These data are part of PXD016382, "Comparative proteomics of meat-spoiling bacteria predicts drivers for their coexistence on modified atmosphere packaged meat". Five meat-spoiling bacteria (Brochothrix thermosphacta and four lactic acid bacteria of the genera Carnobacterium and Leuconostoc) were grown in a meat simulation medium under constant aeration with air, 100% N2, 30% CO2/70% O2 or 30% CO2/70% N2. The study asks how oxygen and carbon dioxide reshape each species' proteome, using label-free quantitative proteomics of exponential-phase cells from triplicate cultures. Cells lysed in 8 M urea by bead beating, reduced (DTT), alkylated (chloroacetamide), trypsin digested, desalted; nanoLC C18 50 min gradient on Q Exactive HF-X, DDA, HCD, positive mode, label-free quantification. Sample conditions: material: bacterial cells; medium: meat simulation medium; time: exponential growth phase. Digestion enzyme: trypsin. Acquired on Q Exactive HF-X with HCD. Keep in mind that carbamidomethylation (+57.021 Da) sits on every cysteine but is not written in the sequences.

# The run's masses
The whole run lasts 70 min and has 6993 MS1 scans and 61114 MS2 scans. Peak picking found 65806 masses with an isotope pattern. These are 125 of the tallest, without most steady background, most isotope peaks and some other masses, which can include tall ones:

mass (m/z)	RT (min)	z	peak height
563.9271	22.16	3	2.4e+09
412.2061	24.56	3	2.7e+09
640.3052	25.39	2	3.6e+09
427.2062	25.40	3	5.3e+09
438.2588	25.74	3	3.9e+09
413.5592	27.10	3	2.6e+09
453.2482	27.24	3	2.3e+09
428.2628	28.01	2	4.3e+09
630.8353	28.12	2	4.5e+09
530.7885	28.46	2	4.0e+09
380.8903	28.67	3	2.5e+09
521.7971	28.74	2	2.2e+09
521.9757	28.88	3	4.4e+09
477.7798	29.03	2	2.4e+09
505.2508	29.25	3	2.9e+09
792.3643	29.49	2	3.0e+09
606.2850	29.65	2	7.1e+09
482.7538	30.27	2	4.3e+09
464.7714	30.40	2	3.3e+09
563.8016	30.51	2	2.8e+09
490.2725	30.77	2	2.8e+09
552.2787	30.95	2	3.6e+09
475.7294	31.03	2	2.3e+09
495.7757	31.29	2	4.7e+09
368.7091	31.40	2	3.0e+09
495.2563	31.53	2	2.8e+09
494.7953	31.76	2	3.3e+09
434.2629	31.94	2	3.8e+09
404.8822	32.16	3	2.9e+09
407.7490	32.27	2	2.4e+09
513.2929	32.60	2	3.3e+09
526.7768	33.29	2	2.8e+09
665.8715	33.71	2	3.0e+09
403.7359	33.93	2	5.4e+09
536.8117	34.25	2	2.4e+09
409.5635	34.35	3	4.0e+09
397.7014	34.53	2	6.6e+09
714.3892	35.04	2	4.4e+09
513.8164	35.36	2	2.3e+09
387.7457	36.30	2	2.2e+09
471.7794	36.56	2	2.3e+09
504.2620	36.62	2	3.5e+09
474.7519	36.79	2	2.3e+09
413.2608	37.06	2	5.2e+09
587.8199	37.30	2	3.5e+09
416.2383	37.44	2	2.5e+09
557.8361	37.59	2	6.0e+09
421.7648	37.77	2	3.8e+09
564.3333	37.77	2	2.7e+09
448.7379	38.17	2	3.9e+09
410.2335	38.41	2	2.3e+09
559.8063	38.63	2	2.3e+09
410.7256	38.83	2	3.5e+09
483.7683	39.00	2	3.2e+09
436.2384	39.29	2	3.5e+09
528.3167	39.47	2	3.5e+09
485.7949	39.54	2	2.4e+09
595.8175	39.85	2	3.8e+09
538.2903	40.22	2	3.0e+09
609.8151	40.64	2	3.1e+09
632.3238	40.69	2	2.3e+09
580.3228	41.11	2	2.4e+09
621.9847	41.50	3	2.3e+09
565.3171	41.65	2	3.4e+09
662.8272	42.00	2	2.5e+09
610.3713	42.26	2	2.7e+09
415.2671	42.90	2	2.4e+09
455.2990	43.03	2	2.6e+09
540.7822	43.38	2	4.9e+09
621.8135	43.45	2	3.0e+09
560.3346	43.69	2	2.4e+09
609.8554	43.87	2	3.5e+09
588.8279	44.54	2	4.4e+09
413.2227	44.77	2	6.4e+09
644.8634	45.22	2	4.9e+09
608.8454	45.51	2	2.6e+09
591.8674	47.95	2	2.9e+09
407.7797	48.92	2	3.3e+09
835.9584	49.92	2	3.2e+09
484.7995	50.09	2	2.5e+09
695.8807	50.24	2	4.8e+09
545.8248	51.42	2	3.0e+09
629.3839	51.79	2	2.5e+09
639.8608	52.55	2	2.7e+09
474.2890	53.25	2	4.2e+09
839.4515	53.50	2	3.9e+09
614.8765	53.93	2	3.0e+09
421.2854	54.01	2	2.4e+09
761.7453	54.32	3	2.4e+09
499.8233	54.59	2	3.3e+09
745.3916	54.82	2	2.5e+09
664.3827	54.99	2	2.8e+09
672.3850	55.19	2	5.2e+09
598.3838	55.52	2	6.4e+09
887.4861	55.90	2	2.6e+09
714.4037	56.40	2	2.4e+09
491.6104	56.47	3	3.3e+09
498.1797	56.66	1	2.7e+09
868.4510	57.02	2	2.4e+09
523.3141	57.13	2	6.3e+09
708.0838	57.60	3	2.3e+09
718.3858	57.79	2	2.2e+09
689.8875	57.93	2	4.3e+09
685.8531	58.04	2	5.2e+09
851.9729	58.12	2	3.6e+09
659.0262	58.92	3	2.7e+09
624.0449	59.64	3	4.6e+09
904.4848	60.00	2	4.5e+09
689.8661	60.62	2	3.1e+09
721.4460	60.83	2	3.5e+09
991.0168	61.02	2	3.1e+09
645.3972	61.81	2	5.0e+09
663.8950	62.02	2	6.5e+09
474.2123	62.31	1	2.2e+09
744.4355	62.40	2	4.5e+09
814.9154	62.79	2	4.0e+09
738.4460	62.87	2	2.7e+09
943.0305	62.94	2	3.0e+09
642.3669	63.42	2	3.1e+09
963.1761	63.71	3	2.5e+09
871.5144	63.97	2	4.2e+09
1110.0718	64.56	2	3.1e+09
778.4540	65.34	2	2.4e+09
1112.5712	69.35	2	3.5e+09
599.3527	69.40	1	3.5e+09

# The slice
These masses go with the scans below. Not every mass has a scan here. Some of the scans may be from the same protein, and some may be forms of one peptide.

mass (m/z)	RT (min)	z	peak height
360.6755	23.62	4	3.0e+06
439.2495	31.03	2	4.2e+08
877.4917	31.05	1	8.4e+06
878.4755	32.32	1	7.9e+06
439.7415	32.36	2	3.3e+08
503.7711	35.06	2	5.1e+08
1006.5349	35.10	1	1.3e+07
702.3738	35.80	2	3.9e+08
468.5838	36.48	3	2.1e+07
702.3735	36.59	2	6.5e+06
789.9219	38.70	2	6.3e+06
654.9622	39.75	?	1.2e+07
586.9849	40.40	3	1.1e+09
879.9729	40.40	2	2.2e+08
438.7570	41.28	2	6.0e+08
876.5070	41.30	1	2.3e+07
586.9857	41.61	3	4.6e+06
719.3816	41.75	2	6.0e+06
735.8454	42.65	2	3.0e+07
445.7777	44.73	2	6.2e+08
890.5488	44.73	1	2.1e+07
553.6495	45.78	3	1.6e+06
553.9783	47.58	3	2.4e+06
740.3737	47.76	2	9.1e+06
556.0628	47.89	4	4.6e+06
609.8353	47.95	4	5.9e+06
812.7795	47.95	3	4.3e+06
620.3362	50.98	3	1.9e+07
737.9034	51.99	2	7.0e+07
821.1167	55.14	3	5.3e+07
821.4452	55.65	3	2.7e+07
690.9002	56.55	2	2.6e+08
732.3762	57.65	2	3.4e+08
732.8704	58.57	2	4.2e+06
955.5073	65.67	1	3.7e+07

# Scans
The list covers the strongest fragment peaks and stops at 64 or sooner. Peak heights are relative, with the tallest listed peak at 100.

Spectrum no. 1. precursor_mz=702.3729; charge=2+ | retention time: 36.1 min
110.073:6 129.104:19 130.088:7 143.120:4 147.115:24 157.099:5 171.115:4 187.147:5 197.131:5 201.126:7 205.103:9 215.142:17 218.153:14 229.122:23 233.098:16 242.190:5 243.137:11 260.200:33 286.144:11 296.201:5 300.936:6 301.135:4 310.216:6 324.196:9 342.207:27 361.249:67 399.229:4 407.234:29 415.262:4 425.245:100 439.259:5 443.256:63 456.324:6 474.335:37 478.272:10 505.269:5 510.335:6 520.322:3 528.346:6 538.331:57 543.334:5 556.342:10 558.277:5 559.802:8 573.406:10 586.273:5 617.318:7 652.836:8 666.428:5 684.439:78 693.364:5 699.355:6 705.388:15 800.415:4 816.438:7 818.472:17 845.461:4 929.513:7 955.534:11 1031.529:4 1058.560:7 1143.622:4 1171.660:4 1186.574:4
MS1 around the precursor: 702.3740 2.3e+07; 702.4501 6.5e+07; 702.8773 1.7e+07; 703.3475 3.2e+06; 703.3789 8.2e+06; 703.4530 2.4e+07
Assignments: {"y(1)": 147.115, "y(2)": 218.153, "y(5)": 505.269, "y(7)": 705.388, "y(8)": 818.472, "y(9)": 955.534, "y(9)^2+": 478.272, "y(10)^2+": 559.802, "y(11)^2+": 617.318, "y(12)^2+": 652.836, "b(2)": 171.115, "b(3)": 286.144, "b(5)": 586.273, "b(6)": 699.355, "y(1)-H2O": 129.104, "y(1)-NH3": 130.088, "y(2)-NH3": 201.126, "a(2)": 143.120, "a(5)": 558.277, "p-H2O^2+": 693.364, "imm. H": 110.073}
Top hit: VADYHLTVTGEAK
Assignment confidence: very high, 99%
From: PTS N-acetylglucosamine transporter subunit IIABC (CKN69_05690, A0A5E9H5C4)

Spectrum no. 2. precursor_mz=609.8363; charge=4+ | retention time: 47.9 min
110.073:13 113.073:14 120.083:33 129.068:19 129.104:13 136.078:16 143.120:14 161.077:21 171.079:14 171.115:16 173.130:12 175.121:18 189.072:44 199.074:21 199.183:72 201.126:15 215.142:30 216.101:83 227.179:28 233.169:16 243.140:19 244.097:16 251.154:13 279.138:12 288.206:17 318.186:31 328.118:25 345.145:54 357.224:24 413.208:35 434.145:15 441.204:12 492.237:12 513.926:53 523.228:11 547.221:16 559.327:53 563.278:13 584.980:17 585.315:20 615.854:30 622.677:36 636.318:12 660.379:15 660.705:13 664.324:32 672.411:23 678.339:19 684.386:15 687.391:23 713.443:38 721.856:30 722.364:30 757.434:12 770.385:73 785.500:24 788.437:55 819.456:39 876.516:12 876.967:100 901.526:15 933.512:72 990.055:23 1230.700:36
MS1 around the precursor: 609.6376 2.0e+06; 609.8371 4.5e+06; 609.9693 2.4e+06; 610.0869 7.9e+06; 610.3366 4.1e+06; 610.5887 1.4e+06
Assignments: {"y(1)": 175.121, "y(2)": 288.206, "y(6)": 713.443, "y(6)^2+": 357.224, "y(10)": 1230.700, "y(10)^2+": 615.854, "y(11)^2+": 684.386, "y(14)^2+": 819.456, "y(15)^2+": 876.967, "y(15)^3+": 584.980, "y(16)^2+": 933.512, "y(16)^3+": 622.677, "y(17)^2+": 990.055, "b(2)": 216.101, "b(3)": 345.145, "b(2)-NH3": 199.074, "b(3)-NH3": 328.118, "b(4)-NH3": 441.204, "imm. H": 110.073, "imm. Y": 136.078, "y(15)^3+ iso1": 585.315}
Top hit: TNELLLDAQAHPEKYPNLTIR
Assignment confidence: very high, 99%
From: Formate acetyltransferase (pflB, A0A2R8A076)

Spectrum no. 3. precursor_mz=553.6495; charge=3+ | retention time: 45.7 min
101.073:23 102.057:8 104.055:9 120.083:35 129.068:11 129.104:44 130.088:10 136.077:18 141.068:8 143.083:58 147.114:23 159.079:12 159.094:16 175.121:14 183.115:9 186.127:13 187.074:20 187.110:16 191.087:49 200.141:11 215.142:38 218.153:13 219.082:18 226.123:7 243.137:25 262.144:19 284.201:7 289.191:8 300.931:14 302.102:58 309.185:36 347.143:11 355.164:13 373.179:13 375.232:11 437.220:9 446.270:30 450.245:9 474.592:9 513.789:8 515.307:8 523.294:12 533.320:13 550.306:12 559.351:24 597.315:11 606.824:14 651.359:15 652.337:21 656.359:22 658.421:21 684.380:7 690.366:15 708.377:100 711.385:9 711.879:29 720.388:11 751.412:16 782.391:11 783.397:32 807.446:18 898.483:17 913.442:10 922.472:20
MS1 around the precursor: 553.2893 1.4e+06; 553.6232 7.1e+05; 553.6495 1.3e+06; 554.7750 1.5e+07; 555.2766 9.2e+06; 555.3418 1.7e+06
Assignments: {"y(1)": 147.114, "y(2)": 262.144, "y(3)": 375.232, "y(4)": 446.270, "y(5)": 559.351, "y(6)": 658.421, "b(2)": 186.127, "b(5)": 533.320, "y(1)-H2O": 129.104, "y(1)-NH3": 130.088, "b(5)-H2O": 515.307, "b(7)-NH3": 684.380, "imm. E": 102.057, "imm. F": 120.083}
Top hit: GKLFSPANGEVIAIDK
Assignment confidence: high, 90%
From: PTS N-acetylglucosamine transporter subunit IIABC (CKN69_05690, A0A5E9H5C4)
Probable co-eluting peptide: SMQVADKFVEAYAAK [z=3] - y(2) 218.153, b(2) 219.082, y(3) 289.191, b(3) 347.143, y(5) 523.294, y(6) 652.337, y(7) 751.412, y(8) 898.483

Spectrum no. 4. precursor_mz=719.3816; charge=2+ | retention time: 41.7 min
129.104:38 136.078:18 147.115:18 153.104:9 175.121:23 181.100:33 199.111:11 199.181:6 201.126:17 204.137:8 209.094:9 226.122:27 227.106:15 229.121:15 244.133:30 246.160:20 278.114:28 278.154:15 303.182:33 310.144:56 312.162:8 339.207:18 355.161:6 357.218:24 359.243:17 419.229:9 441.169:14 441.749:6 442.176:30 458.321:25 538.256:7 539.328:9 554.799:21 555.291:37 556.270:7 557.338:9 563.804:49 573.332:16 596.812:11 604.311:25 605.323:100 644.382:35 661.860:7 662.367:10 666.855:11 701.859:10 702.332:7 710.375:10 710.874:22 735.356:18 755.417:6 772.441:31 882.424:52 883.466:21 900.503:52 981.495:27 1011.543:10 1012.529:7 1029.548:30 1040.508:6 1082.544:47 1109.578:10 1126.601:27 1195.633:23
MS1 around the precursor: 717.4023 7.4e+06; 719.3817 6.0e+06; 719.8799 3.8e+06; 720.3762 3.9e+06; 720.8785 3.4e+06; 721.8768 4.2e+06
Assignments: {"y(1)": 175.121, "y(2)": 246.160, "y(3)": 359.243, "y(6)": 644.382, "y(7)": 772.441, "y(8)": 900.503, "y(9)": 1029.548, "y(10)": 1126.601, "y(10)^2+": 563.804, "y(11)^2+": 605.323, "y(12)^2+": 661.860, "b(2)": 229.121, "b(3)": 312.162, "b(5)": 538.256, "y(7)-NH3": 755.417, "y(8)-H2O^2+": 441.749, "y(9)-H2O": 1011.543, "y(9)-NH3": 1012.529, "y(10)-NH3": 1109.578, "y(10)-H2O^2+": 554.799, "y(10)-NH3^2+": 555.291, "y(11)-NH3^2+": 596.812, "a(2)": 201.126, "p-H2O^2+": 710.375, "p-NH3^2+": 710.874, "T(-18.01)P-CO internal": 153.104, "T(-18.01)P internal": 181.100, "PE-CO internal": 199.111, "PE-H2O internal": 209.094, "PE internal": 227.106, "T(-18.01)PE internal": 310.144, "y(12)^2+ iso1": 662.367}
Top hit: DLT(-18.01)PEQQADVIAR
Assignment confidence: high, 90%
From: Formate acetyltransferase (pflB, A0A2R8A076)

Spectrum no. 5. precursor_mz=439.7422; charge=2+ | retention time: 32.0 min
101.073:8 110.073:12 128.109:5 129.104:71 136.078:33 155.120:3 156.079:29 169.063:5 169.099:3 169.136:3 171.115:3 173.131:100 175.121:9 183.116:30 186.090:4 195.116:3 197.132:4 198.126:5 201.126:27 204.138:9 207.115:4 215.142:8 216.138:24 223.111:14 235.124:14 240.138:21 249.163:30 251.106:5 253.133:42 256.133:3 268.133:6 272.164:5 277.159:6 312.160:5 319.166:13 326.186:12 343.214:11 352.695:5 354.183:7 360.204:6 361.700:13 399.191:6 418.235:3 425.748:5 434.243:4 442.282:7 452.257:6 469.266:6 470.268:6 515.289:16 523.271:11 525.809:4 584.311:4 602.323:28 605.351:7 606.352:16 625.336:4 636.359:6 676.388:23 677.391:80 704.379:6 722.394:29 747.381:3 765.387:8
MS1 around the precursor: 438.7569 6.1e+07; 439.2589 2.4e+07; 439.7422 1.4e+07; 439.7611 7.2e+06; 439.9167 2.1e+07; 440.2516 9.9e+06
Assignments: {"y(2)": 204.138, "y(3)": 319.166, "y(4)": 418.235, "y(5)": 515.289, "y(6)": 602.323, "y(7)": 765.387, "b(2)": 277.159, "y(1)-H2O": 129.104, "y(6)-H2O": 584.311, "y(7)-H2O": 747.381, "a(2)": 249.163, "imm. Y": 136.078}
Top hit: IYSPVN(+0.98)GK
Assignment confidence: high, 95%
From: PTS N-acetylglucosamine transporter subunit IIABC (CKN69_05690, A0A5E9H5C4)

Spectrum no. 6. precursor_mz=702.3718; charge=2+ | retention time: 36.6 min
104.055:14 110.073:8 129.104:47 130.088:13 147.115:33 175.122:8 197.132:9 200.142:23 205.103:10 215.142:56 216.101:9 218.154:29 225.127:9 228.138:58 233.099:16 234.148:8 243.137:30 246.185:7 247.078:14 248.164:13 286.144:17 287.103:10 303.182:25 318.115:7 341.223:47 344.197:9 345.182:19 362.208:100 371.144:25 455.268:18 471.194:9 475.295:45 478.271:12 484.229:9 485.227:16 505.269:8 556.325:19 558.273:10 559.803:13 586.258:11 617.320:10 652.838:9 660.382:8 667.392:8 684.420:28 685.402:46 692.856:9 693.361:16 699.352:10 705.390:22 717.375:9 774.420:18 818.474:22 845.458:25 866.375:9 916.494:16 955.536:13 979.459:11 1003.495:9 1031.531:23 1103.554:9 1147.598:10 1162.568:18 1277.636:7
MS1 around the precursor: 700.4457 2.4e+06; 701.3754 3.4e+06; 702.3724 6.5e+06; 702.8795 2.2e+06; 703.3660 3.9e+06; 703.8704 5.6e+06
The same precursor as scan 1. Recurring here: scan 1's y(5), y(7), y(8), y(9), y(9)^2+, y(10)^2+, y(11)^2+ and y(12)^2+.
Assignments: {"y(1)": 147.115, "y(2)": 218.154, "y(5)": 505.269, "y(7)": 705.390, "y(8)": 818.474, "y(9)": 955.536, "y(9)^2+": 478.271, "y(10)^2+": 559.803, "y(11)^2+": 617.320, "y(12)^2+": 652.838, "b(3)": 286.144, "b(6)": 699.352, "y(1)-H2O": 129.104, "y(1)-NH3": 130.088, "y(2)-H2O": 200.142, "p-H2O^2+": 693.361, "imm. H": 110.073}
Top hit: VADYHLTVTGEAK
Assignment confidence: very high, 99%
From: PTS N-acetylglucosamine transporter subunit IIABC (CKN69_05690, A0A5E9H5C4)
Probable co-eluting peptide: EIMDAANNTGAAVK [z=2] - b(2) 243.137, y(2) 246.185, y(7) 660.382, y(8) 774.420, y(9) 845.458, y(10) 916.494, y(11) 1031.531, y(12) 1162.568

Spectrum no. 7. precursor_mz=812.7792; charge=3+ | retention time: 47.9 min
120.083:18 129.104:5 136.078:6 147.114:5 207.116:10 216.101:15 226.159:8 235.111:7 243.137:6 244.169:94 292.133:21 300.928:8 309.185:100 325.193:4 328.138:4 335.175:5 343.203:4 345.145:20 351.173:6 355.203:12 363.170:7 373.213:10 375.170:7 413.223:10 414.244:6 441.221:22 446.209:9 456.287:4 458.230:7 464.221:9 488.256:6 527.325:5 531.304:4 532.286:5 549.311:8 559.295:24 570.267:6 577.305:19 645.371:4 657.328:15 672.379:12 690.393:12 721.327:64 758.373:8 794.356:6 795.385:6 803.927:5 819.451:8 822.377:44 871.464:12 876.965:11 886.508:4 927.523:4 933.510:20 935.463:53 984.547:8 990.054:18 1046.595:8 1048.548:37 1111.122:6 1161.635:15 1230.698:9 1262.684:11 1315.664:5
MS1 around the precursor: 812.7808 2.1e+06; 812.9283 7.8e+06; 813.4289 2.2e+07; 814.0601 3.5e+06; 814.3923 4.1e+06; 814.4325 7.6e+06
Same neutral mass as scan 2, at another charge and at about the same time. The peaks in common include that scan's b(2), b(3), y(10), y(14)^2+, y(15)^2+, y(16)^2+ and y(17)^2+.
Assignments: {"y(10)": 1230.698, "y(14)^2+": 819.451, "y(15)^2+": 876.965, "y(16)^2+": 933.510, "y(17)^2+": 990.054, "y(18)^2+": 1046.595, "y(19)^2+": 1111.122, "b(2)": 216.101, "b(3)": 345.145, "b(4)": 458.230, "imm. Y": 136.078}
Top hit: TNELLLDAQAHPEKYPNLTIR
Assignment confidence: high, 90%
From: Formate acetyltransferase (pflB, A0A2R8A076)

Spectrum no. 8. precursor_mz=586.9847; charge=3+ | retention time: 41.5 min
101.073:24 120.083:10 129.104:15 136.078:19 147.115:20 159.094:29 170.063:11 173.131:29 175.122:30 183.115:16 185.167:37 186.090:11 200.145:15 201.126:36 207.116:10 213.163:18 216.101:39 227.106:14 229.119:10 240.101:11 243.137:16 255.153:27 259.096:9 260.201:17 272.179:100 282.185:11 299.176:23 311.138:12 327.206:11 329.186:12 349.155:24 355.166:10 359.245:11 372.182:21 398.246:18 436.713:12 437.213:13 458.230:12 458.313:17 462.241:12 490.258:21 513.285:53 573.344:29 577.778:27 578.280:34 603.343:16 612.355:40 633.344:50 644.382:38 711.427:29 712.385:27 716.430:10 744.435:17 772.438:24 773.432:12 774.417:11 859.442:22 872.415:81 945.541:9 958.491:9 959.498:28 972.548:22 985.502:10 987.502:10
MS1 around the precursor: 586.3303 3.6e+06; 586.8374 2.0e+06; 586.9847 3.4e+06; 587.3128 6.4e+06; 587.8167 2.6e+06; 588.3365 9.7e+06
Against scan 4, this peptide measures about 321.18 Da heavier. The peaks in common include that scan's y(1), y(3), y(6) and y(7). Moved by the same mass: scan 4's b(3) to 633.344 (b(5) here), b(5) to 859.442 (b(7) here).
Assignments: {"y(1)": 175.122, "y(3)": 359.245, "y(4)": 458.313, "y(5)": 573.344, "y(6)": 644.382, "y(7)": 772.438, "b(5)": 633.344, "b(7)": 859.442, "b(8)": 987.502, "b(6)-H2O": 712.385, "imm. Q": 101.073, "imm. F": 120.083}
Top hit: FRDLTPEQQADVIAR
Assignment confidence: very high, 99%
From: Formate acetyltransferase (pflB, A0A2R8A076)

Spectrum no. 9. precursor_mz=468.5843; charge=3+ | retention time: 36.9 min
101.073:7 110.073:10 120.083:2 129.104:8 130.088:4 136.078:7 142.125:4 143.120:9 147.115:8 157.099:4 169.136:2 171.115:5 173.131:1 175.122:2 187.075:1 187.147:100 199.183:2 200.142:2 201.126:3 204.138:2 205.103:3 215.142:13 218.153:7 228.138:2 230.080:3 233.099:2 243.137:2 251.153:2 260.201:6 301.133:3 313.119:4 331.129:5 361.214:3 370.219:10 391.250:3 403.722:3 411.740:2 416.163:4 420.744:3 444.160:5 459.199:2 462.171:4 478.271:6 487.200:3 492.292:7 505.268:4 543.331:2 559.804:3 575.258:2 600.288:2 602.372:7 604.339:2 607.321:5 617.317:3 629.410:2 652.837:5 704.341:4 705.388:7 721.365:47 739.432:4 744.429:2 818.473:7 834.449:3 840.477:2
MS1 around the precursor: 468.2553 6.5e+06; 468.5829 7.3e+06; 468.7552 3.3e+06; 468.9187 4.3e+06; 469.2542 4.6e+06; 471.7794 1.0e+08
The same neutral mass as scan 1, in a different charge state. Shared peaks include scan 1's y(2), y(5), y(7), y(8), y(9)^2+, y(10)^2+, y(11)^2+ and y(12)^2+.
Assignments: {"y(1)": 147.115, "y(2)": 218.153, "y(5)": 505.268, "y(6)": 604.339, "y(7)": 705.388, "y(8)": 818.473, "y(9)^2+": 478.271, "y(10)^2+": 559.804, "y(11)^2+": 617.317, "y(12)^2+": 652.837, "b(2)": 171.115, "y(1)-H2O": 129.104, "y(1)-NH3": 130.088, "y(2)-H2O": 200.142, "y(2)-NH3": 201.126, "a(2)": 143.120, "DYH internal": 416.163, "ADYH internal": 487.200, "imm. H": 110.073, "imm. Y": 136.078}
Top hit: VADYHLTVTGEAK
Assignment confidence: very high, 99%
From: PTS N-acetylglucosamine transporter subunit IIABC (CKN69_05690, A0A5E9H5C4)

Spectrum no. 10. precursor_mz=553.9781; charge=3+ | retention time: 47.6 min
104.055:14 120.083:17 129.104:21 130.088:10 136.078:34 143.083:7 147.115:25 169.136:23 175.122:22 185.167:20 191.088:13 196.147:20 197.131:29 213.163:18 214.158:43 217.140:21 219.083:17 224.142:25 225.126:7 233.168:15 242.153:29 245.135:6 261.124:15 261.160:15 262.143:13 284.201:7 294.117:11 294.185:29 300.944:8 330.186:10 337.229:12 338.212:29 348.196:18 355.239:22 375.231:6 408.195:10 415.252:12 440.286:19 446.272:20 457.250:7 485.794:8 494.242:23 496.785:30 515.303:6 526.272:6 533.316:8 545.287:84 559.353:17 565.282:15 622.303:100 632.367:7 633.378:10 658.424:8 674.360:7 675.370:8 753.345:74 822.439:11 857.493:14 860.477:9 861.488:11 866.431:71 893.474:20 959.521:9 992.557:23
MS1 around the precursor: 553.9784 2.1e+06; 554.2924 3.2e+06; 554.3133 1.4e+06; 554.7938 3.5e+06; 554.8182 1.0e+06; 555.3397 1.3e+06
Against scan 3, the neutral mass is about 0.99 Da heavier. Shared peaks include that scan's b(5), y(1), y(2), y(3), y(4), y(5) and y(6).
Assignments: {"y(1)": 147.115, "y(2)": 262.143, "y(3)": 375.231, "y(4)": 446.272, "y(5)": 559.353, "y(6)": 658.424, "y(9)": 959.521, "b(5)": 533.316, "y(1)-H2O": 129.104, "y(1)-NH3": 130.088, "b(5)-H2O": 515.303, "imm. F": 120.083}
Top hit: GKLFSPAN(+0.98)GEVIAIDK
Assignment confidence: high, 85%
From: PTS N-acetylglucosamine transporter subunit IIABC (CKN69_05690, A0A5E9H5C4)

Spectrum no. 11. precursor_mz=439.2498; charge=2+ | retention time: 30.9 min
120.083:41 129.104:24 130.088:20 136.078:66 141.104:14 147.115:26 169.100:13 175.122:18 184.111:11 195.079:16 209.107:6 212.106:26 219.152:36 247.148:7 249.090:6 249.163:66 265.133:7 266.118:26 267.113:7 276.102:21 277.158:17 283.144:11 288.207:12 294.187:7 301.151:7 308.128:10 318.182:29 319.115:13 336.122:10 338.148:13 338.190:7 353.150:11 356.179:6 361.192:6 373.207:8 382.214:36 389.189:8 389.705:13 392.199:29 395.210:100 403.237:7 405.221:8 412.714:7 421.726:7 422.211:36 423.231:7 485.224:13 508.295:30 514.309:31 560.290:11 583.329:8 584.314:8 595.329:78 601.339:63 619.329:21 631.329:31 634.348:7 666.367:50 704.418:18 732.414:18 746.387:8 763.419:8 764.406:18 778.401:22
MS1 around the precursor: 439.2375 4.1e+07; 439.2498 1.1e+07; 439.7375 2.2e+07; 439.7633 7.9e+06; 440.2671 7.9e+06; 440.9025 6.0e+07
Against scan 5, this peptide measures about 0.98 Da lighter. Shared peaks include scan 5's b(2). Shifted by that mass: scan 5's y(3) to 318.182, y(5) to 514.309, y(6) to 601.339, y(7) to 764.406.
Assignments: {"y(1)": 147.115, "y(3)": 318.182, "y(5)": 514.309, "y(6)": 601.339, "y(7)": 764.406, "b(2)": 277.158, "y(1)-H2O": 129.104, "y(1)-NH3": 130.088, "y(6)-H2O": 583.329, "y(6)-NH3": 584.314, "y(7)-H2O": 746.387, "a(2)": 249.163, "imm. Y": 136.078}
Top hit: IYSPVNGK
Assignment confidence: very high, 98%
From: PTS N-acetylglucosamine transporter subunit IIABC (CKN69_05690, A0A5E9H5C4)

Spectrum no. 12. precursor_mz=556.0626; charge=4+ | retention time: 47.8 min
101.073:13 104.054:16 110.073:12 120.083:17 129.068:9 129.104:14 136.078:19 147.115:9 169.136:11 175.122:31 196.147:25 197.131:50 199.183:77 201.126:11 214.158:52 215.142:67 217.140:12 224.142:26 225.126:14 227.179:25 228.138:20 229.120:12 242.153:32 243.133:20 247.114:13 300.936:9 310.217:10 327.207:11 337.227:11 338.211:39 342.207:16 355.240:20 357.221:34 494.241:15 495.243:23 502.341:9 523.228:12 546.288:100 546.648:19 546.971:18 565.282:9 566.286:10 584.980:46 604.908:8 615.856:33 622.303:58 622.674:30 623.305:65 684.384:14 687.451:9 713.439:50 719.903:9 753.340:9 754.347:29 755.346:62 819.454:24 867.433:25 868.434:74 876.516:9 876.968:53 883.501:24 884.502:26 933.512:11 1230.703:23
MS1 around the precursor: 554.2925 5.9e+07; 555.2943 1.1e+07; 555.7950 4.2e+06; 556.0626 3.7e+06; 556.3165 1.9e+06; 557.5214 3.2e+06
Relative to scan 7, the neutral mass is about 215.09 Da lighter. Recurring here: that scan's y(10), y(14)^2+, y(15)^2+ and y(16)^2+. Moved by the same mass: that scan's b(4) to 243.133 (b(2) here).
Assignments: {"y(1)": 175.122, "y(4)": 502.341, "y(6)": 713.439, "y(6)^2+": 357.221, "y(10)": 1230.703, "y(10)^2+": 615.856, "y(11)^2+": 684.384, "y(12)^2+": 719.903, "y(14)^2+": 819.454, "y(15)^2+": 876.968, "y(15)^3+": 584.980, "y(16)^2+": 933.512, "y(16)^3+": 622.674, "b(2)": 243.133, "b(2)-H2O": 225.126, "b(3)-H2O": 338.211, "a(2)": 215.142, "LLD internal": 342.207, "imm. Q": 101.073, "imm. H": 110.073, "imm. Y": 136.078}
Top hit: ELLLDAQAHPEKYPNLTIR
Assignment confidence: very high, 99%
From: Formate acetyltransferase (pflB, A0A2R8A076)

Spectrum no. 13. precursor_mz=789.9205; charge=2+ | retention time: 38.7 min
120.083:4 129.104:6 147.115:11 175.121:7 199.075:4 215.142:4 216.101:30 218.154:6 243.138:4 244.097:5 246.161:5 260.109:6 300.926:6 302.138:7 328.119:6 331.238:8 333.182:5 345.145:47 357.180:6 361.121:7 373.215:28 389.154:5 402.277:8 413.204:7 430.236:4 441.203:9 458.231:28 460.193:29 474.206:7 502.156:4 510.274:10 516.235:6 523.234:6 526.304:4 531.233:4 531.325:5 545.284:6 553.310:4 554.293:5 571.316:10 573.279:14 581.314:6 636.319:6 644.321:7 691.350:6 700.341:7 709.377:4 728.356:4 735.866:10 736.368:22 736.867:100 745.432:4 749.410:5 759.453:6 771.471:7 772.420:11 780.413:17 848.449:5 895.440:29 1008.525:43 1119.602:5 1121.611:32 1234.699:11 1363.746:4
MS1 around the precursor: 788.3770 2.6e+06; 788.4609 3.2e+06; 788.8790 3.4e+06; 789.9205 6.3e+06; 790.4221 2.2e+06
Against scan 7, the neutral mass is about 857.49 Da lighter. Recurring here: scan 7's b(2), b(3) and b(4). Moved by the same mass: scan 7's y(10) to 373.215 (y(3) here).
Assignments: {"y(1)": 147.115, "y(3)": 373.215, "y(4)": 510.274, "y(5)": 581.314, "y(6)": 709.377, "y(7)": 780.413, "y(8)": 895.440, "y(9)": 1008.525, "y(10)": 1121.611, "y(11)": 1234.699, "y(12)": 1363.746, "b(2)": 216.101, "b(3)": 345.145, "b(4)": 458.231, "b(5)": 571.316, "y(1)-H2O": 129.104, "b(2)-NH3": 199.075, "b(3)-NH3": 328.119, "b(4)-NH3": 441.203, "b(5)-H2O": 553.310, "b(5)-NH3": 554.293, "a(4)": 430.236, "EL-CO internal": 215.142, "EL internal": 243.138, "NE internal": 244.097, "NEL internal": 357.180}
Top hit: TNELLLDAQAHPEK
Assignment confidence: very high, 99%
From: Formate acetyltransferase (pflB, A0A2R8A076)

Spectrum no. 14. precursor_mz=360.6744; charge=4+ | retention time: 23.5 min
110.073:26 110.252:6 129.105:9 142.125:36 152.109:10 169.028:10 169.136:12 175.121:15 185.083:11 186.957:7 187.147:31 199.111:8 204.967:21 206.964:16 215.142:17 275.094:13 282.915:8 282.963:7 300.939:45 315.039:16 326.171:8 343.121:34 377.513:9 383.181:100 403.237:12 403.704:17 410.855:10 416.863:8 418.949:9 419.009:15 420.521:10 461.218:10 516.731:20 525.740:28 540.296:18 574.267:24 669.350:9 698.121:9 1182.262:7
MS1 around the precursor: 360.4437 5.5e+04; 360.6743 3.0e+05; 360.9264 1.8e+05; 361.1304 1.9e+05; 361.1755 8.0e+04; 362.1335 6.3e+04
Assignments: none
Top hit: not identified

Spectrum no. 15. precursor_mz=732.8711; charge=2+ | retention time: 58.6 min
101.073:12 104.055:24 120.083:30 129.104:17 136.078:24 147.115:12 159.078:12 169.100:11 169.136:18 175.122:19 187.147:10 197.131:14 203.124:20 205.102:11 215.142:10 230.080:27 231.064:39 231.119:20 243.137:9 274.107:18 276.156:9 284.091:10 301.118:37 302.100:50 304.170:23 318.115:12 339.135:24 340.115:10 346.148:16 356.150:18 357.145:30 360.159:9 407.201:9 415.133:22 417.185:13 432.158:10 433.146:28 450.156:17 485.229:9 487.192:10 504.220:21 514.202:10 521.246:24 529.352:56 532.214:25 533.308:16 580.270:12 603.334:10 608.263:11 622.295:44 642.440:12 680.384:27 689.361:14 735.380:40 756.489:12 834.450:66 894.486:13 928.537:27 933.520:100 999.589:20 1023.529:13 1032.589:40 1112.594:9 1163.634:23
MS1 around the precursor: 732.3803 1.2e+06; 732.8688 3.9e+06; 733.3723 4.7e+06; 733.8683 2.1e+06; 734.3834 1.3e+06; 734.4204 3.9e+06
Assignments: {"y(1)": 147.115, "y(2)": 276.156, "y(3)": 407.201, "y(4)": 521.246, "y(5)": 622.295, "y(6)": 735.380, "y(7)": 834.450, "y(8)": 933.520, "y(9)": 1032.589, "y(10)": 1163.634, "b(2)": 231.064, "b(3)": 302.100, "b(4)": 433.146, "b(5)": 532.214, "y(1)-H2O": 129.104, "y(4)-NH3": 504.220, "b(3)-H2O": 284.091, "b(4)-H2O": 415.133, "b(5)-H2O": 514.202, "a(3)": 274.107, "IT-CO internal": 187.147, "IT-H2O internal": 197.131, "MV-CO internal": 203.124, "IT internal": 215.142, "MV internal": 231.119, "N(+0.98)AM internal": 318.115, "N(+0.98)AMV internal": 417.185, "imm. M": 104.055}
Top hit: DN(+0.98)AMVVVITNMEK
Assignment confidence: very high, 98%
From: PTS N-acetylglucosamine transporter subunit IIABC (CKN69_05690, A0A5E9H5C4)

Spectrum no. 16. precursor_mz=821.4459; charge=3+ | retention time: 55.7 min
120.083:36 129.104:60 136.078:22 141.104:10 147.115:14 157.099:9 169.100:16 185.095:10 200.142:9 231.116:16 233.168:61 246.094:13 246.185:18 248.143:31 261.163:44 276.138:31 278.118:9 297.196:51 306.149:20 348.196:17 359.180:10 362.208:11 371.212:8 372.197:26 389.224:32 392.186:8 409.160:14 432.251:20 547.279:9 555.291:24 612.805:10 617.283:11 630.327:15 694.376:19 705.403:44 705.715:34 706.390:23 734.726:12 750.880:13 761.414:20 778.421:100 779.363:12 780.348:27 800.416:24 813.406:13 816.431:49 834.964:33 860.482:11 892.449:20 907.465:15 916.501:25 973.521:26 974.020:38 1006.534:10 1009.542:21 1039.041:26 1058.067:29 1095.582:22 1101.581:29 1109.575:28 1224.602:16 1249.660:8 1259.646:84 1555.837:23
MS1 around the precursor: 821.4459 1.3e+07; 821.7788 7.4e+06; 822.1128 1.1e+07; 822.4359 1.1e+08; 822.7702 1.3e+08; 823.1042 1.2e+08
Assignments: {"y(1)": 147.115, "y(3)": 362.208, "y(6)": 705.403, "y(8)": 907.465, "y(9)": 1006.534, "y(11)": 1249.660, "y(17)^2+": 916.501, "y(18)^2+": 974.020, "y(19)^2+": 1009.542, "y(20)^2+": 1058.067, "y(20)^3+": 705.715, "y(21)^2+": 1101.581, "y(21)^3+": 734.726, "b(2)": 261.163, "b(3)": 348.196, "y(1)-H2O": 129.104, "a(2)": 233.168, "imm. F": 120.083}
Top hit: LFSPAN(+0.98)GEVIAIDKVSDPVFSQK
Assignment confidence: high, 95%
From: PTS N-acetylglucosamine transporter subunit IIABC (CKN69_05690, A0A5E9H5C4)

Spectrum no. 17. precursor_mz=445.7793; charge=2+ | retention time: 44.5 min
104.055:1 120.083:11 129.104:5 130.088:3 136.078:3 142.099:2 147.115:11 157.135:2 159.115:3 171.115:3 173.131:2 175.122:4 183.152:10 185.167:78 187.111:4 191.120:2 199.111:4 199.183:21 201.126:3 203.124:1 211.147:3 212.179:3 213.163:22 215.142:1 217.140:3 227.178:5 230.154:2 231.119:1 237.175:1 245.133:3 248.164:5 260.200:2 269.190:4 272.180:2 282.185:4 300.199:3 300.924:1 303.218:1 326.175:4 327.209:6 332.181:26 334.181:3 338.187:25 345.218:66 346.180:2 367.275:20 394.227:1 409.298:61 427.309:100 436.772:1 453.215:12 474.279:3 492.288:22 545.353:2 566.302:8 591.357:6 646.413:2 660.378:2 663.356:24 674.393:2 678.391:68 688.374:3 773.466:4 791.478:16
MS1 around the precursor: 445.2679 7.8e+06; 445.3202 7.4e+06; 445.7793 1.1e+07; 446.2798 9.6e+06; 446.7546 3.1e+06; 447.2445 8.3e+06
Assignments: {"y(1)": 147.115, "y(2)": 248.164, "y(3)": 345.218, "y(4)": 492.288, "y(5)": 591.357, "y(6)": 678.391, "y(7)": 791.478, "b(2)": 213.163, "b(3)": 300.199, "y(1)-H2O": 129.104, "y(1)-NH3": 130.088, "y(2)-H2O": 230.154, "y(3)-H2O": 327.209, "y(4)-H2O": 474.279, "y(6)-H2O": 660.378, "y(7)-H2O": 773.466, "b(3)-H2O": 282.185, "a(2)": 185.167, "p-H2O^2+": 436.772, "SV-CO internal": 159.115, "PT-CO internal": 171.115, "LS-CO internal": 173.131, "SV internal": 187.111, "PT internal": 199.111, "LS internal": 201.126, "FP internal": 245.133, "SVF internal": 334.181, "FPT internal": 346.180, "imm. F": 120.083}
Top hit: VLSVFPTK
Assignment confidence: very high, 99%
From: PTS N-acetylglucosamine transporter subunit IIABC (CKN69_05690, A0A5E9H5C4)

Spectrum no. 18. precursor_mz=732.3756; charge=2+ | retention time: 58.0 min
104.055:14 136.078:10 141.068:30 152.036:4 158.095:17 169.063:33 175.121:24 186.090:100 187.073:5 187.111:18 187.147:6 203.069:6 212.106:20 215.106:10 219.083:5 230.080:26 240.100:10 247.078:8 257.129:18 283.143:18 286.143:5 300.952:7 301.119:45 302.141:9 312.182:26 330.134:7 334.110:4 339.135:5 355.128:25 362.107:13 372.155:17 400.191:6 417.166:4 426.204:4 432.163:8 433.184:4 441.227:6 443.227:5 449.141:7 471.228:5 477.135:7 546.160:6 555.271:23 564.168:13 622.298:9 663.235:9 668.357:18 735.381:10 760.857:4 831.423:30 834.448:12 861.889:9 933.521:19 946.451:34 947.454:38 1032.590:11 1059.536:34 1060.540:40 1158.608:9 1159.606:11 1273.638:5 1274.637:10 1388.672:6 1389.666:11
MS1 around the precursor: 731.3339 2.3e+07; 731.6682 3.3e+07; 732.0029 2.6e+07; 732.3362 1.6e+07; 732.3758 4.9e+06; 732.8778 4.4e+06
Relative to scan 15, the neutral mass is about 0.99 Da lighter. The peaks in common include that scan's y(5), y(6), y(7), y(8) and y(9). Moved by the same mass: that scan's b(4) to 432.163.
Assignments: {"y(5)": 622.298, "y(6)": 735.381, "y(7)": 834.448, "y(8)": 933.521, "y(9)": 1032.590, "b(2)": 230.080, "b(3)": 301.119, "b(4)": 432.163, "imm. M": 104.055}
Top hit: DNAMVVVITNMEK
Assignment confidence: very high, 99%
From: PTS N-acetylglucosamine transporter subunit IIABC (CKN69_05690, A0A5E9H5C4)
Probable co-eluting peptide: ANADVSDMDDVLDYLNEHR [z=3] - y(1) 175.121, b(2) 186.090, b(3) 257.129, y(2) 312.182, b(4) 372.155, y(3) 441.227, b(5) 471.228, y(4) 555.271, y(5) 668.357, y(6) 831.423, y(7) 946.451, y(8) 1059.536, y(9) 1158.608, y(10) 1273.638, y(11) 1388.672

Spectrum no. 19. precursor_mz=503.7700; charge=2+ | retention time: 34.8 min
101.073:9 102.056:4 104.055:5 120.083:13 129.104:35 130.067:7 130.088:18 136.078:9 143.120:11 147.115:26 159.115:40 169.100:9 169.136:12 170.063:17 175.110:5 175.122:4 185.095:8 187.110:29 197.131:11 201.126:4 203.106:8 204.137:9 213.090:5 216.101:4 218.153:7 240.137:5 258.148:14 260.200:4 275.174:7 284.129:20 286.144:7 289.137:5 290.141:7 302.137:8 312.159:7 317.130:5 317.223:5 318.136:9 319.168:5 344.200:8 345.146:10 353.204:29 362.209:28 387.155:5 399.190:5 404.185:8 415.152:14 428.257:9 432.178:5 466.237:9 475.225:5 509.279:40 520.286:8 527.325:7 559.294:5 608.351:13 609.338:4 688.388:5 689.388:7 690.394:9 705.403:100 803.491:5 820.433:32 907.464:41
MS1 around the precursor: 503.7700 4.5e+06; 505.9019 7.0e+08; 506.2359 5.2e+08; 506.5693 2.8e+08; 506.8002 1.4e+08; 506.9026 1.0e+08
Relative to scan 16, this peptide measures about 1455.79 Da lighter. Recurring here: scan 16's y(1), y(3), y(6) and y(8).
Assignments: {"y(1)": 147.115, "y(2)": 275.174, "y(3)": 362.209, "y(4)": 509.279, "y(5)": 608.351, "y(6)": 705.403, "y(6)^2+": 353.204, "y(7)": 820.433, "y(8)": 907.464, "b(2)": 187.110, "b(3)": 302.137, "b(4)": 399.190, "y(1)-H2O": 129.104, "y(1)-NH3": 130.088, "y(2)-NH3": 258.148, "y(3)-H2O": 344.200, "b(2)-H2O": 169.100, "b(3)-H2O": 284.129, "a(2)": 159.115, "PV-CO internal": 169.136, "DP-CO internal": 185.095, "PV internal": 197.131, "DP internal": 213.090, "SQ internal": 216.101, "DPV internal": 312.159, "PVFSQ internal": 559.294, "imm. Q": 101.073, "imm. F": 120.083}
Top hit: VSDPVFSQK
Assignment confidence: very high, 99%
From: PTS N-acetylglucosamine transporter subunit IIABC (CKN69_05690, A0A5E9H5C4)

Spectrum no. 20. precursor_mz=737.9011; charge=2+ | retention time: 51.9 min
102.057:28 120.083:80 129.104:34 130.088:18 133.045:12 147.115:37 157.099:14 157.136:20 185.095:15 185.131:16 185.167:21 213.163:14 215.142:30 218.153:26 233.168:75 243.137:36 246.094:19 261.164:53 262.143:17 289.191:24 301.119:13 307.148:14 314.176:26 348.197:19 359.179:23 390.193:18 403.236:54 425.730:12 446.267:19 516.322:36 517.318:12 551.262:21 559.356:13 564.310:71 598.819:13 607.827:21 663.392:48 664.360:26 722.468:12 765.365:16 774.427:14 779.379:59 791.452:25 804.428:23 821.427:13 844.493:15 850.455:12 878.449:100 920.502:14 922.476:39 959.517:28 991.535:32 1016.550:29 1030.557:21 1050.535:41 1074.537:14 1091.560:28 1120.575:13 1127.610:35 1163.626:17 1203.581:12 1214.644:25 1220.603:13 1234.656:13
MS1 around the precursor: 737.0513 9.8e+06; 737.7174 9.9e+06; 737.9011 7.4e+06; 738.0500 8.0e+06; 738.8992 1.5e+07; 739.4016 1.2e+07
Compared with scan 10, this peptide measures about 185.12 Da lighter. The peaks in common include that scan's y(1), y(2), y(4), y(5) and y(9). Shifted by that mass: scan 10's b(5) to 348.197 (b(3) here).
Assignments: {"y(1)": 147.115, "y(2)": 262.143, "y(4)": 446.267, "y(5)": 559.356, "y(8)": 844.493, "y(9)": 959.517, "y(10)": 1030.557, "y(11)": 1127.610, "y(11)^2+": 564.310, "y(12)": 1214.644, "y(12)^2+": 607.827, "b(2)": 261.164, "b(3)": 348.197, "y(1)-H2O": 129.104, "y(1)-NH3": 130.088, "y(12)-H2O^2+": 598.819, "a(2)": 233.168, "imm. E": 102.057, "imm. F": 120.083}
Top hit: LFSPAN(+0.98)GEVIAIDK
Assignment confidence: very high, 99%
From: PTS N-acetylglucosamine transporter subunit IIABC (CKN69_05690, A0A5E9H5C4)

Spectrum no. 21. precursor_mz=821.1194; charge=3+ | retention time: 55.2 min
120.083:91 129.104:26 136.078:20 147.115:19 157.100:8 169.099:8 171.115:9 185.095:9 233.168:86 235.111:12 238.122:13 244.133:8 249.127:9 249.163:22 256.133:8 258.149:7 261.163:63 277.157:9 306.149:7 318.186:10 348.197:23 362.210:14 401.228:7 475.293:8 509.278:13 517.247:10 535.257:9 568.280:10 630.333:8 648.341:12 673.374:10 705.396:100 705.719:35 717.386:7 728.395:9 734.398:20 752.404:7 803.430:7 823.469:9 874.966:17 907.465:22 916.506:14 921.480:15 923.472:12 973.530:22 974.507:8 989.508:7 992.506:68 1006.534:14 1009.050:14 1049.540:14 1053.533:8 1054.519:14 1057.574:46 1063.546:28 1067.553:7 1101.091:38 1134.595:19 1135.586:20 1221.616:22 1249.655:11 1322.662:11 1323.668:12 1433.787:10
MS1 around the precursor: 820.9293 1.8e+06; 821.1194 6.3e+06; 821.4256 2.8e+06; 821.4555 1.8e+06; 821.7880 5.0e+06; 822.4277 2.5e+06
Against scan 16, this peptide measures about 0.98 Da lighter. Shared peaks include scan 16's b(3), y(1), y(3), y(6), y(8), y(9), y(11) and y(17)^2+. Moved by the same mass, divided by the ion's charge: scan 16's y(18)^2+ to 973.530, y(19)^2+ to 1009.050, y(20)^2+ to 1057.574, y(21)^2+ to 1101.091, y(21)^3+ to 734.398.
Assignments: {"y(1)": 147.115, "y(3)": 362.210, "y(4)": 509.278, "y(6)": 705.396, "y(8)": 907.465, "y(9)": 1006.534, "y(11)": 1249.655, "y(13)": 1433.787, "y(13)^2+": 717.386, "y(15)^2+": 823.469, "y(17)^2+": 916.506, "y(18)^2+": 973.530, "y(19)^2+": 1009.050, "y(20)^2+": 1057.574, "y(21)^2+": 1101.091, "y(21)^3+": 734.398, "b(2)": 261.163, "b(3)": 348.197, "b(6)": 630.333, "y(1)-H2O": 129.104, "y(2)-NH3": 258.149, "y(9)-NH3": 989.508, "a(2)": 233.168, "SP-CO internal": 157.100, "PA internal": 169.099, "SP internal": 185.095, "FS internal": 235.111, "SPA-H2O internal": 238.122, "DK internal": 244.133, "SPA internal": 256.133, "PANGEV internal": 568.280, "imm. F": 120.083}
Top hit: LFSPANGEVIAIDKVSDPVFSQK
Assignment confidence: very high, 99%
From: PTS N-acetylglucosamine transporter subunit IIABC (CKN69_05690, A0A5E9H5C4)

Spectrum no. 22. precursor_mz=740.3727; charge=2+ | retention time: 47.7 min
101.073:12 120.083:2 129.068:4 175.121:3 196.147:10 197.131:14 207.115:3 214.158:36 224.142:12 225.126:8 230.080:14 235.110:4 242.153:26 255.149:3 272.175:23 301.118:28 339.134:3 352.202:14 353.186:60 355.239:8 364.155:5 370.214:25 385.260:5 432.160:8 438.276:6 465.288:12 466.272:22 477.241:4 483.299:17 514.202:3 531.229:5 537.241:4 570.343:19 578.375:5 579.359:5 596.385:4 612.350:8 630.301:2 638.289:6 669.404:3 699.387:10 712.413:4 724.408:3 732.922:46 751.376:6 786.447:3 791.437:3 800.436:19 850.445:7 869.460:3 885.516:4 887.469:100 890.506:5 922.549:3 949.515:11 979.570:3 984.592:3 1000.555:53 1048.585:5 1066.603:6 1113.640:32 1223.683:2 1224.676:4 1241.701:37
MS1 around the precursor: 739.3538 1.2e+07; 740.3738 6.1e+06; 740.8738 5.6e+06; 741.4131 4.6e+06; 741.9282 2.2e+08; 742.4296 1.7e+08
Relative to scan 18, this peptide measures about 15.99 Da heavier. The peaks in common include scan 18's b(2), b(3) and b(4). Moved by the same mass: scan 18's y(5) to 638.289, y(6) to 751.376, y(7) to 850.445, y(8) to 949.515, y(9) to 1048.585.
Assignments: {"y(4)": 537.241, "y(5)": 638.289, "y(6)": 751.376, "y(7)": 850.445, "y(8)": 949.515, "y(9)": 1048.585, "b(2)": 230.080, "b(3)": 301.118, "b(4)": 432.160, "b(5)": 531.229, "b(6)": 630.301, "y(7)-CH4SO": 786.447, "y(8)-CH4SO": 885.516, "y(9)-CH4SO": 984.592, "b(5)-NH3": 514.202}
Top hit: DNAMVVVITNM(+15.99)EK
Assignment confidence: high, 90%
From: PTS N-acetylglucosamine transporter subunit IIABC (CKN69_05690, A0A5E9H5C4)
Probable co-eluting peptide: YAELIVSTGVNVSK [z=2] - b(2) 235.110, b(3) 364.155, b(4) 477.241, y(8) 791.437, y(9) 890.506

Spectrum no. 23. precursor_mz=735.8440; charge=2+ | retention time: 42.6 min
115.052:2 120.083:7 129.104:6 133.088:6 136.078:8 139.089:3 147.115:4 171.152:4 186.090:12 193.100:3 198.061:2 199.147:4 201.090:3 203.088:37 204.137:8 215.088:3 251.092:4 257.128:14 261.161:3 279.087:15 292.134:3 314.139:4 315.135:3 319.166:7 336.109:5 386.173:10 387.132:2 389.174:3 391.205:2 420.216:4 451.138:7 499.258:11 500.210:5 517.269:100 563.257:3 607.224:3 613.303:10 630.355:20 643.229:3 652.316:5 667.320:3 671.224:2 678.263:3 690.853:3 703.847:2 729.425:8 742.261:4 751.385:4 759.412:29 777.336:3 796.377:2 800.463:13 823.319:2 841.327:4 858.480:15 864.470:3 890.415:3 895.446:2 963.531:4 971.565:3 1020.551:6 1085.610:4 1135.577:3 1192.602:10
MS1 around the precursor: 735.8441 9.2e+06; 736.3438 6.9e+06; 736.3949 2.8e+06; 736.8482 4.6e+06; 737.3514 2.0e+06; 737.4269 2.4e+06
Assignments: {"y(1)": 147.115, "y(2)": 204.137, "y(3)": 319.166, "y(4)": 420.216, "y(5)": 517.269, "y(6)": 630.355, "y(7)": 729.425, "y(8)": 800.463, "y(9)": 963.531, "y(10)": 1020.551, "y(11)": 1135.577, "y(12)": 1192.602, "b(2)": 279.087, "b(3)": 336.109, "b(4)": 451.138, "b(6)": 671.224, "b(7)": 742.261, "b(8)": 841.327, "y(1)-H2O": 129.104, "y(5)-H2O": 499.258, "b(2)-CH4SO": 215.088, "b(6)-CH4SO": 607.224, "b(7)-CH4SO": 678.263, "b(8)-CH4SO": 777.336, "b(8)-H2O": 823.319, "b(9)-CH4SO": 890.415, "a(2)": 251.092, "a(6)": 643.229, "p-CH4SO^2+": 703.847, "GYA internal": 292.134, "PTD internal": 314.139, "GYAV internal": 391.205, "imm. Y": 136.078}
Top hit: M(+15.99)MGDGYAVIPTDGK
Assignment confidence: moderate, 70%
Close rivals: MM(+15.99)GDGYAVIPTDGK, very low, 25%
From: PTS N-acetylglucosamine transporter subunit IIABC (CKN69_05690, A0A5E9H5C4)

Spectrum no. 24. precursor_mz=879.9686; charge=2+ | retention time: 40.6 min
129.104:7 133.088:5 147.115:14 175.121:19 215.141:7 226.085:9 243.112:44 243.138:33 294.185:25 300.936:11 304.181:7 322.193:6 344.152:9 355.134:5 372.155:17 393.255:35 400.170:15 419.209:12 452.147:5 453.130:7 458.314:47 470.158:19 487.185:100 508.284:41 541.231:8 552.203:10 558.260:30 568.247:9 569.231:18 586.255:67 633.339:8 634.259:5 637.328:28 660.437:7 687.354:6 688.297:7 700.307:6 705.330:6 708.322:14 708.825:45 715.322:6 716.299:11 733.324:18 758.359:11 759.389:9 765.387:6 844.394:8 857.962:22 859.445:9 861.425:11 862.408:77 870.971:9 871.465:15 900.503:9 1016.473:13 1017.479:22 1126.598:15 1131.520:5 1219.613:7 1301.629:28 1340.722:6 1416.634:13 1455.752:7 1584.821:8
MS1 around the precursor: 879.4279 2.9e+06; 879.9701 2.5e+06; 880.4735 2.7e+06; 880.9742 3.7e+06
The same neutral mass as scan 8, at another charge. The peaks in common include scan 8's b(5), b(7), y(1) and y(4).
Assignments: {"y(1)": 175.121, "y(4)": 458.314, "y(8)": 900.503, "y(10)": 1126.598, "y(12)": 1340.722, "y(13)": 1455.752, "b(2)": 304.181, "b(3)": 419.209, "b(5)": 633.339, "b(7)": 859.445, "b(11)": 1301.629, "b(14)": 1584.821, "p-H2O^2+": 870.971, "p-NH3^2+": 871.465}
Top hit: FRDLTPEQQADVIAR
Assignment confidence: high, 90%
From: Formate acetyltransferase (pflB, A0A2R8A076)

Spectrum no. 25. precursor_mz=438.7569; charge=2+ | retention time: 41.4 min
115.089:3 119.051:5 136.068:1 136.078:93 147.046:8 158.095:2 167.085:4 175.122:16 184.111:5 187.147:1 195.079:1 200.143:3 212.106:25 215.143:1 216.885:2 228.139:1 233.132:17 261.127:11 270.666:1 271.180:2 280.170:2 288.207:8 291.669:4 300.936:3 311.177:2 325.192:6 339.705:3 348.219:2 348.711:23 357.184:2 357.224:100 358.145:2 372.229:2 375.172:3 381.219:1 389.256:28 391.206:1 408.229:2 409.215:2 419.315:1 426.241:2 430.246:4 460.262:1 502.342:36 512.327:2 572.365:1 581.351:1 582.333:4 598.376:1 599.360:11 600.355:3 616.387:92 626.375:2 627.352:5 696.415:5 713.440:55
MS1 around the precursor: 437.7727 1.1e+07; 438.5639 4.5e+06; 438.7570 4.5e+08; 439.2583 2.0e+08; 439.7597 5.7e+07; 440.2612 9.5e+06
Relative to scan 12, this peptide measures about 1344.72 Da lighter. Shared peaks include that scan's y(1), y(4), y(6) and y(6)^2+.
Assignments: {"y(1)": 175.122, "y(2)": 288.207, "y(3)": 389.256, "y(4)": 502.342, "y(5)": 616.387, "y(6)": 713.440, "y(6)^2+": 357.224, "b(2)": 261.127, "b(3)": 375.172, "y(1)-NH3": 158.095, "y(2)-NH3": 271.180, "y(3)-NH3": 372.229, "y(5)-H2O": 598.376, "y(5)-NH3": 599.360, "y(6)-NH3": 696.415, "y(6)-H2O^2+": 348.219, "y(6)-NH3^2+": 348.711, "b(3)-NH3": 358.145, "a(2)": 233.132, "p-NH3^2+": 430.246, "PN-CO internal": 184.111, "LT-CO internal": 187.147, "NL-CO internal": 200.143, "PN internal": 212.106, "LT internal": 215.143, "NL internal": 228.139, "PNL internal": 325.192, "PNLT internal": 426.241, "imm. Y": 136.078}
Top hit: YPNLTIR
Assignment confidence: very high, 99%
From: Formate acetyltransferase (pflB, A0A2R8A076)

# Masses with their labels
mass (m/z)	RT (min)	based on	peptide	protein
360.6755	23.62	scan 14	unlabelled	-
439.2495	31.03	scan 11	IYSPVNGK	PTS N-acetylglucosamine transporter subunit IIABC (A0A5E9H5C4)
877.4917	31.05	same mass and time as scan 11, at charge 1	IYSPVNGK	PTS N-acetylglucosamine transporter subunit IIABC (A0A5E9H5C4)
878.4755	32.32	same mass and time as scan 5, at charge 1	IYSPVN(+0.98)GK	PTS N-acetylglucosamine transporter subunit IIABC (A0A5E9H5C4)
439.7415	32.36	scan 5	IYSPVN(+0.98)GK	PTS N-acetylglucosamine transporter subunit IIABC (A0A5E9H5C4)
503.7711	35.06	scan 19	VSDPVFSQK	PTS N-acetylglucosamine transporter subunit IIABC (A0A5E9H5C4)
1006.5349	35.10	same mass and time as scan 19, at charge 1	VSDPVFSQK	PTS N-acetylglucosamine transporter subunit IIABC (A0A5E9H5C4)
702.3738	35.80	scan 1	VADYHLTVTGEAK	PTS N-acetylglucosamine transporter subunit IIABC (A0A5E9H5C4)
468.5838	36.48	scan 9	VADYHLTVTGEAK	PTS N-acetylglucosamine transporter subunit IIABC (A0A5E9H5C4)
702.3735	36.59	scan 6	VADYHLTVTGEAK	PTS N-acetylglucosamine transporter subunit IIABC (A0A5E9H5C4)
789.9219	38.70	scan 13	TNELLLDAQAHPEK	pflB
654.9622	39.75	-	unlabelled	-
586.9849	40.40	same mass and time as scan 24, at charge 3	FRDLTPEQQADVIAR	pflB
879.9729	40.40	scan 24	FRDLTPEQQADVIAR	pflB
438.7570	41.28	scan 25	YPNLTIR	pflB
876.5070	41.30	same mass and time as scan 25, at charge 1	YPNLTIR	pflB
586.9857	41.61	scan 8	FRDLTPEQQADVIAR	pflB
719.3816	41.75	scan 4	DLT(-18.01)PEQQADVIAR	pflB
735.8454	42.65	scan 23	M(+15.99)MGDGYAVIPTDGK (site uncertain)	PTS N-acetylglucosamine transporter subunit IIABC (A0A5E9H5C4)
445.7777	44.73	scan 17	VLSVFPTK	PTS N-acetylglucosamine transporter subunit IIABC (A0A5E9H5C4)
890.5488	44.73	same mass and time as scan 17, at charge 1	VLSVFPTK	PTS N-acetylglucosamine transporter subunit IIABC (A0A5E9H5C4)
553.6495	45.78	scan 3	GKLFSPANGEVIAIDK	PTS N-acetylglucosamine transporter subunit IIABC (A0A5E9H5C4)
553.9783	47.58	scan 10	GKLFSPAN(+0.98)GEVIAIDK	PTS N-acetylglucosamine transporter subunit IIABC (A0A5E9H5C4)
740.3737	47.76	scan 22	DNAMVVVITNM(+15.99)EK	PTS N-acetylglucosamine transporter subunit IIABC (A0A5E9H5C4)
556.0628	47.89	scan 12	ELLLDAQAHPEKYPNLTIR	pflB
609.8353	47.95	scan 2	TNELLLDAQAHPEKYPNLTIR	pflB
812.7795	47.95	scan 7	TNELLLDAQAHPEKYPNLTIR	pflB
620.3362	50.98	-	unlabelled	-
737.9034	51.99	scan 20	LFSPAN(+0.98)GEVIAIDK	PTS N-acetylglucosamine transporter subunit IIABC (A0A5E9H5C4)
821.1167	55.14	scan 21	LFSPANGEVIAIDKVSDPVFSQK	PTS N-acetylglucosamine transporter subunit IIABC (A0A5E9H5C4)
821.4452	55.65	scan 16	LFSPAN(+0.98)GEVIAIDKVSDPVFSQK	PTS N-acetylglucosamine transporter subunit IIABC (A0A5E9H5C4)
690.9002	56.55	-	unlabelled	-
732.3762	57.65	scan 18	DNAMVVVITNMEK	PTS N-acetylglucosamine transporter subunit IIABC (A0A5E9H5C4)
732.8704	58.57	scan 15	DN(+0.98)AMVVVITNMEK	PTS N-acetylglucosamine transporter subunit IIABC (A0A5E9H5C4)
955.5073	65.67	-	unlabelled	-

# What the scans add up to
- Scans 1, 3, 5, 6, 9, 10, 11, 15, 16, 17, 18, 19, 20, 21, 22 and 23: 9 peptides of PTS N-acetylglucosamine transporter subunit IIABC (CKN69_05690, A0A5E9H5C4). These scans cover residues 19-73 and 132-157 of its 168 residues.
- Scans 2, 4, 7, 8, 12, 13, 24 and 25: 6 peptides of Formate acetyltransferase (pflB, A0A2R8A076). These scans cover residues 700-720 and 728-742 of its 748 residues.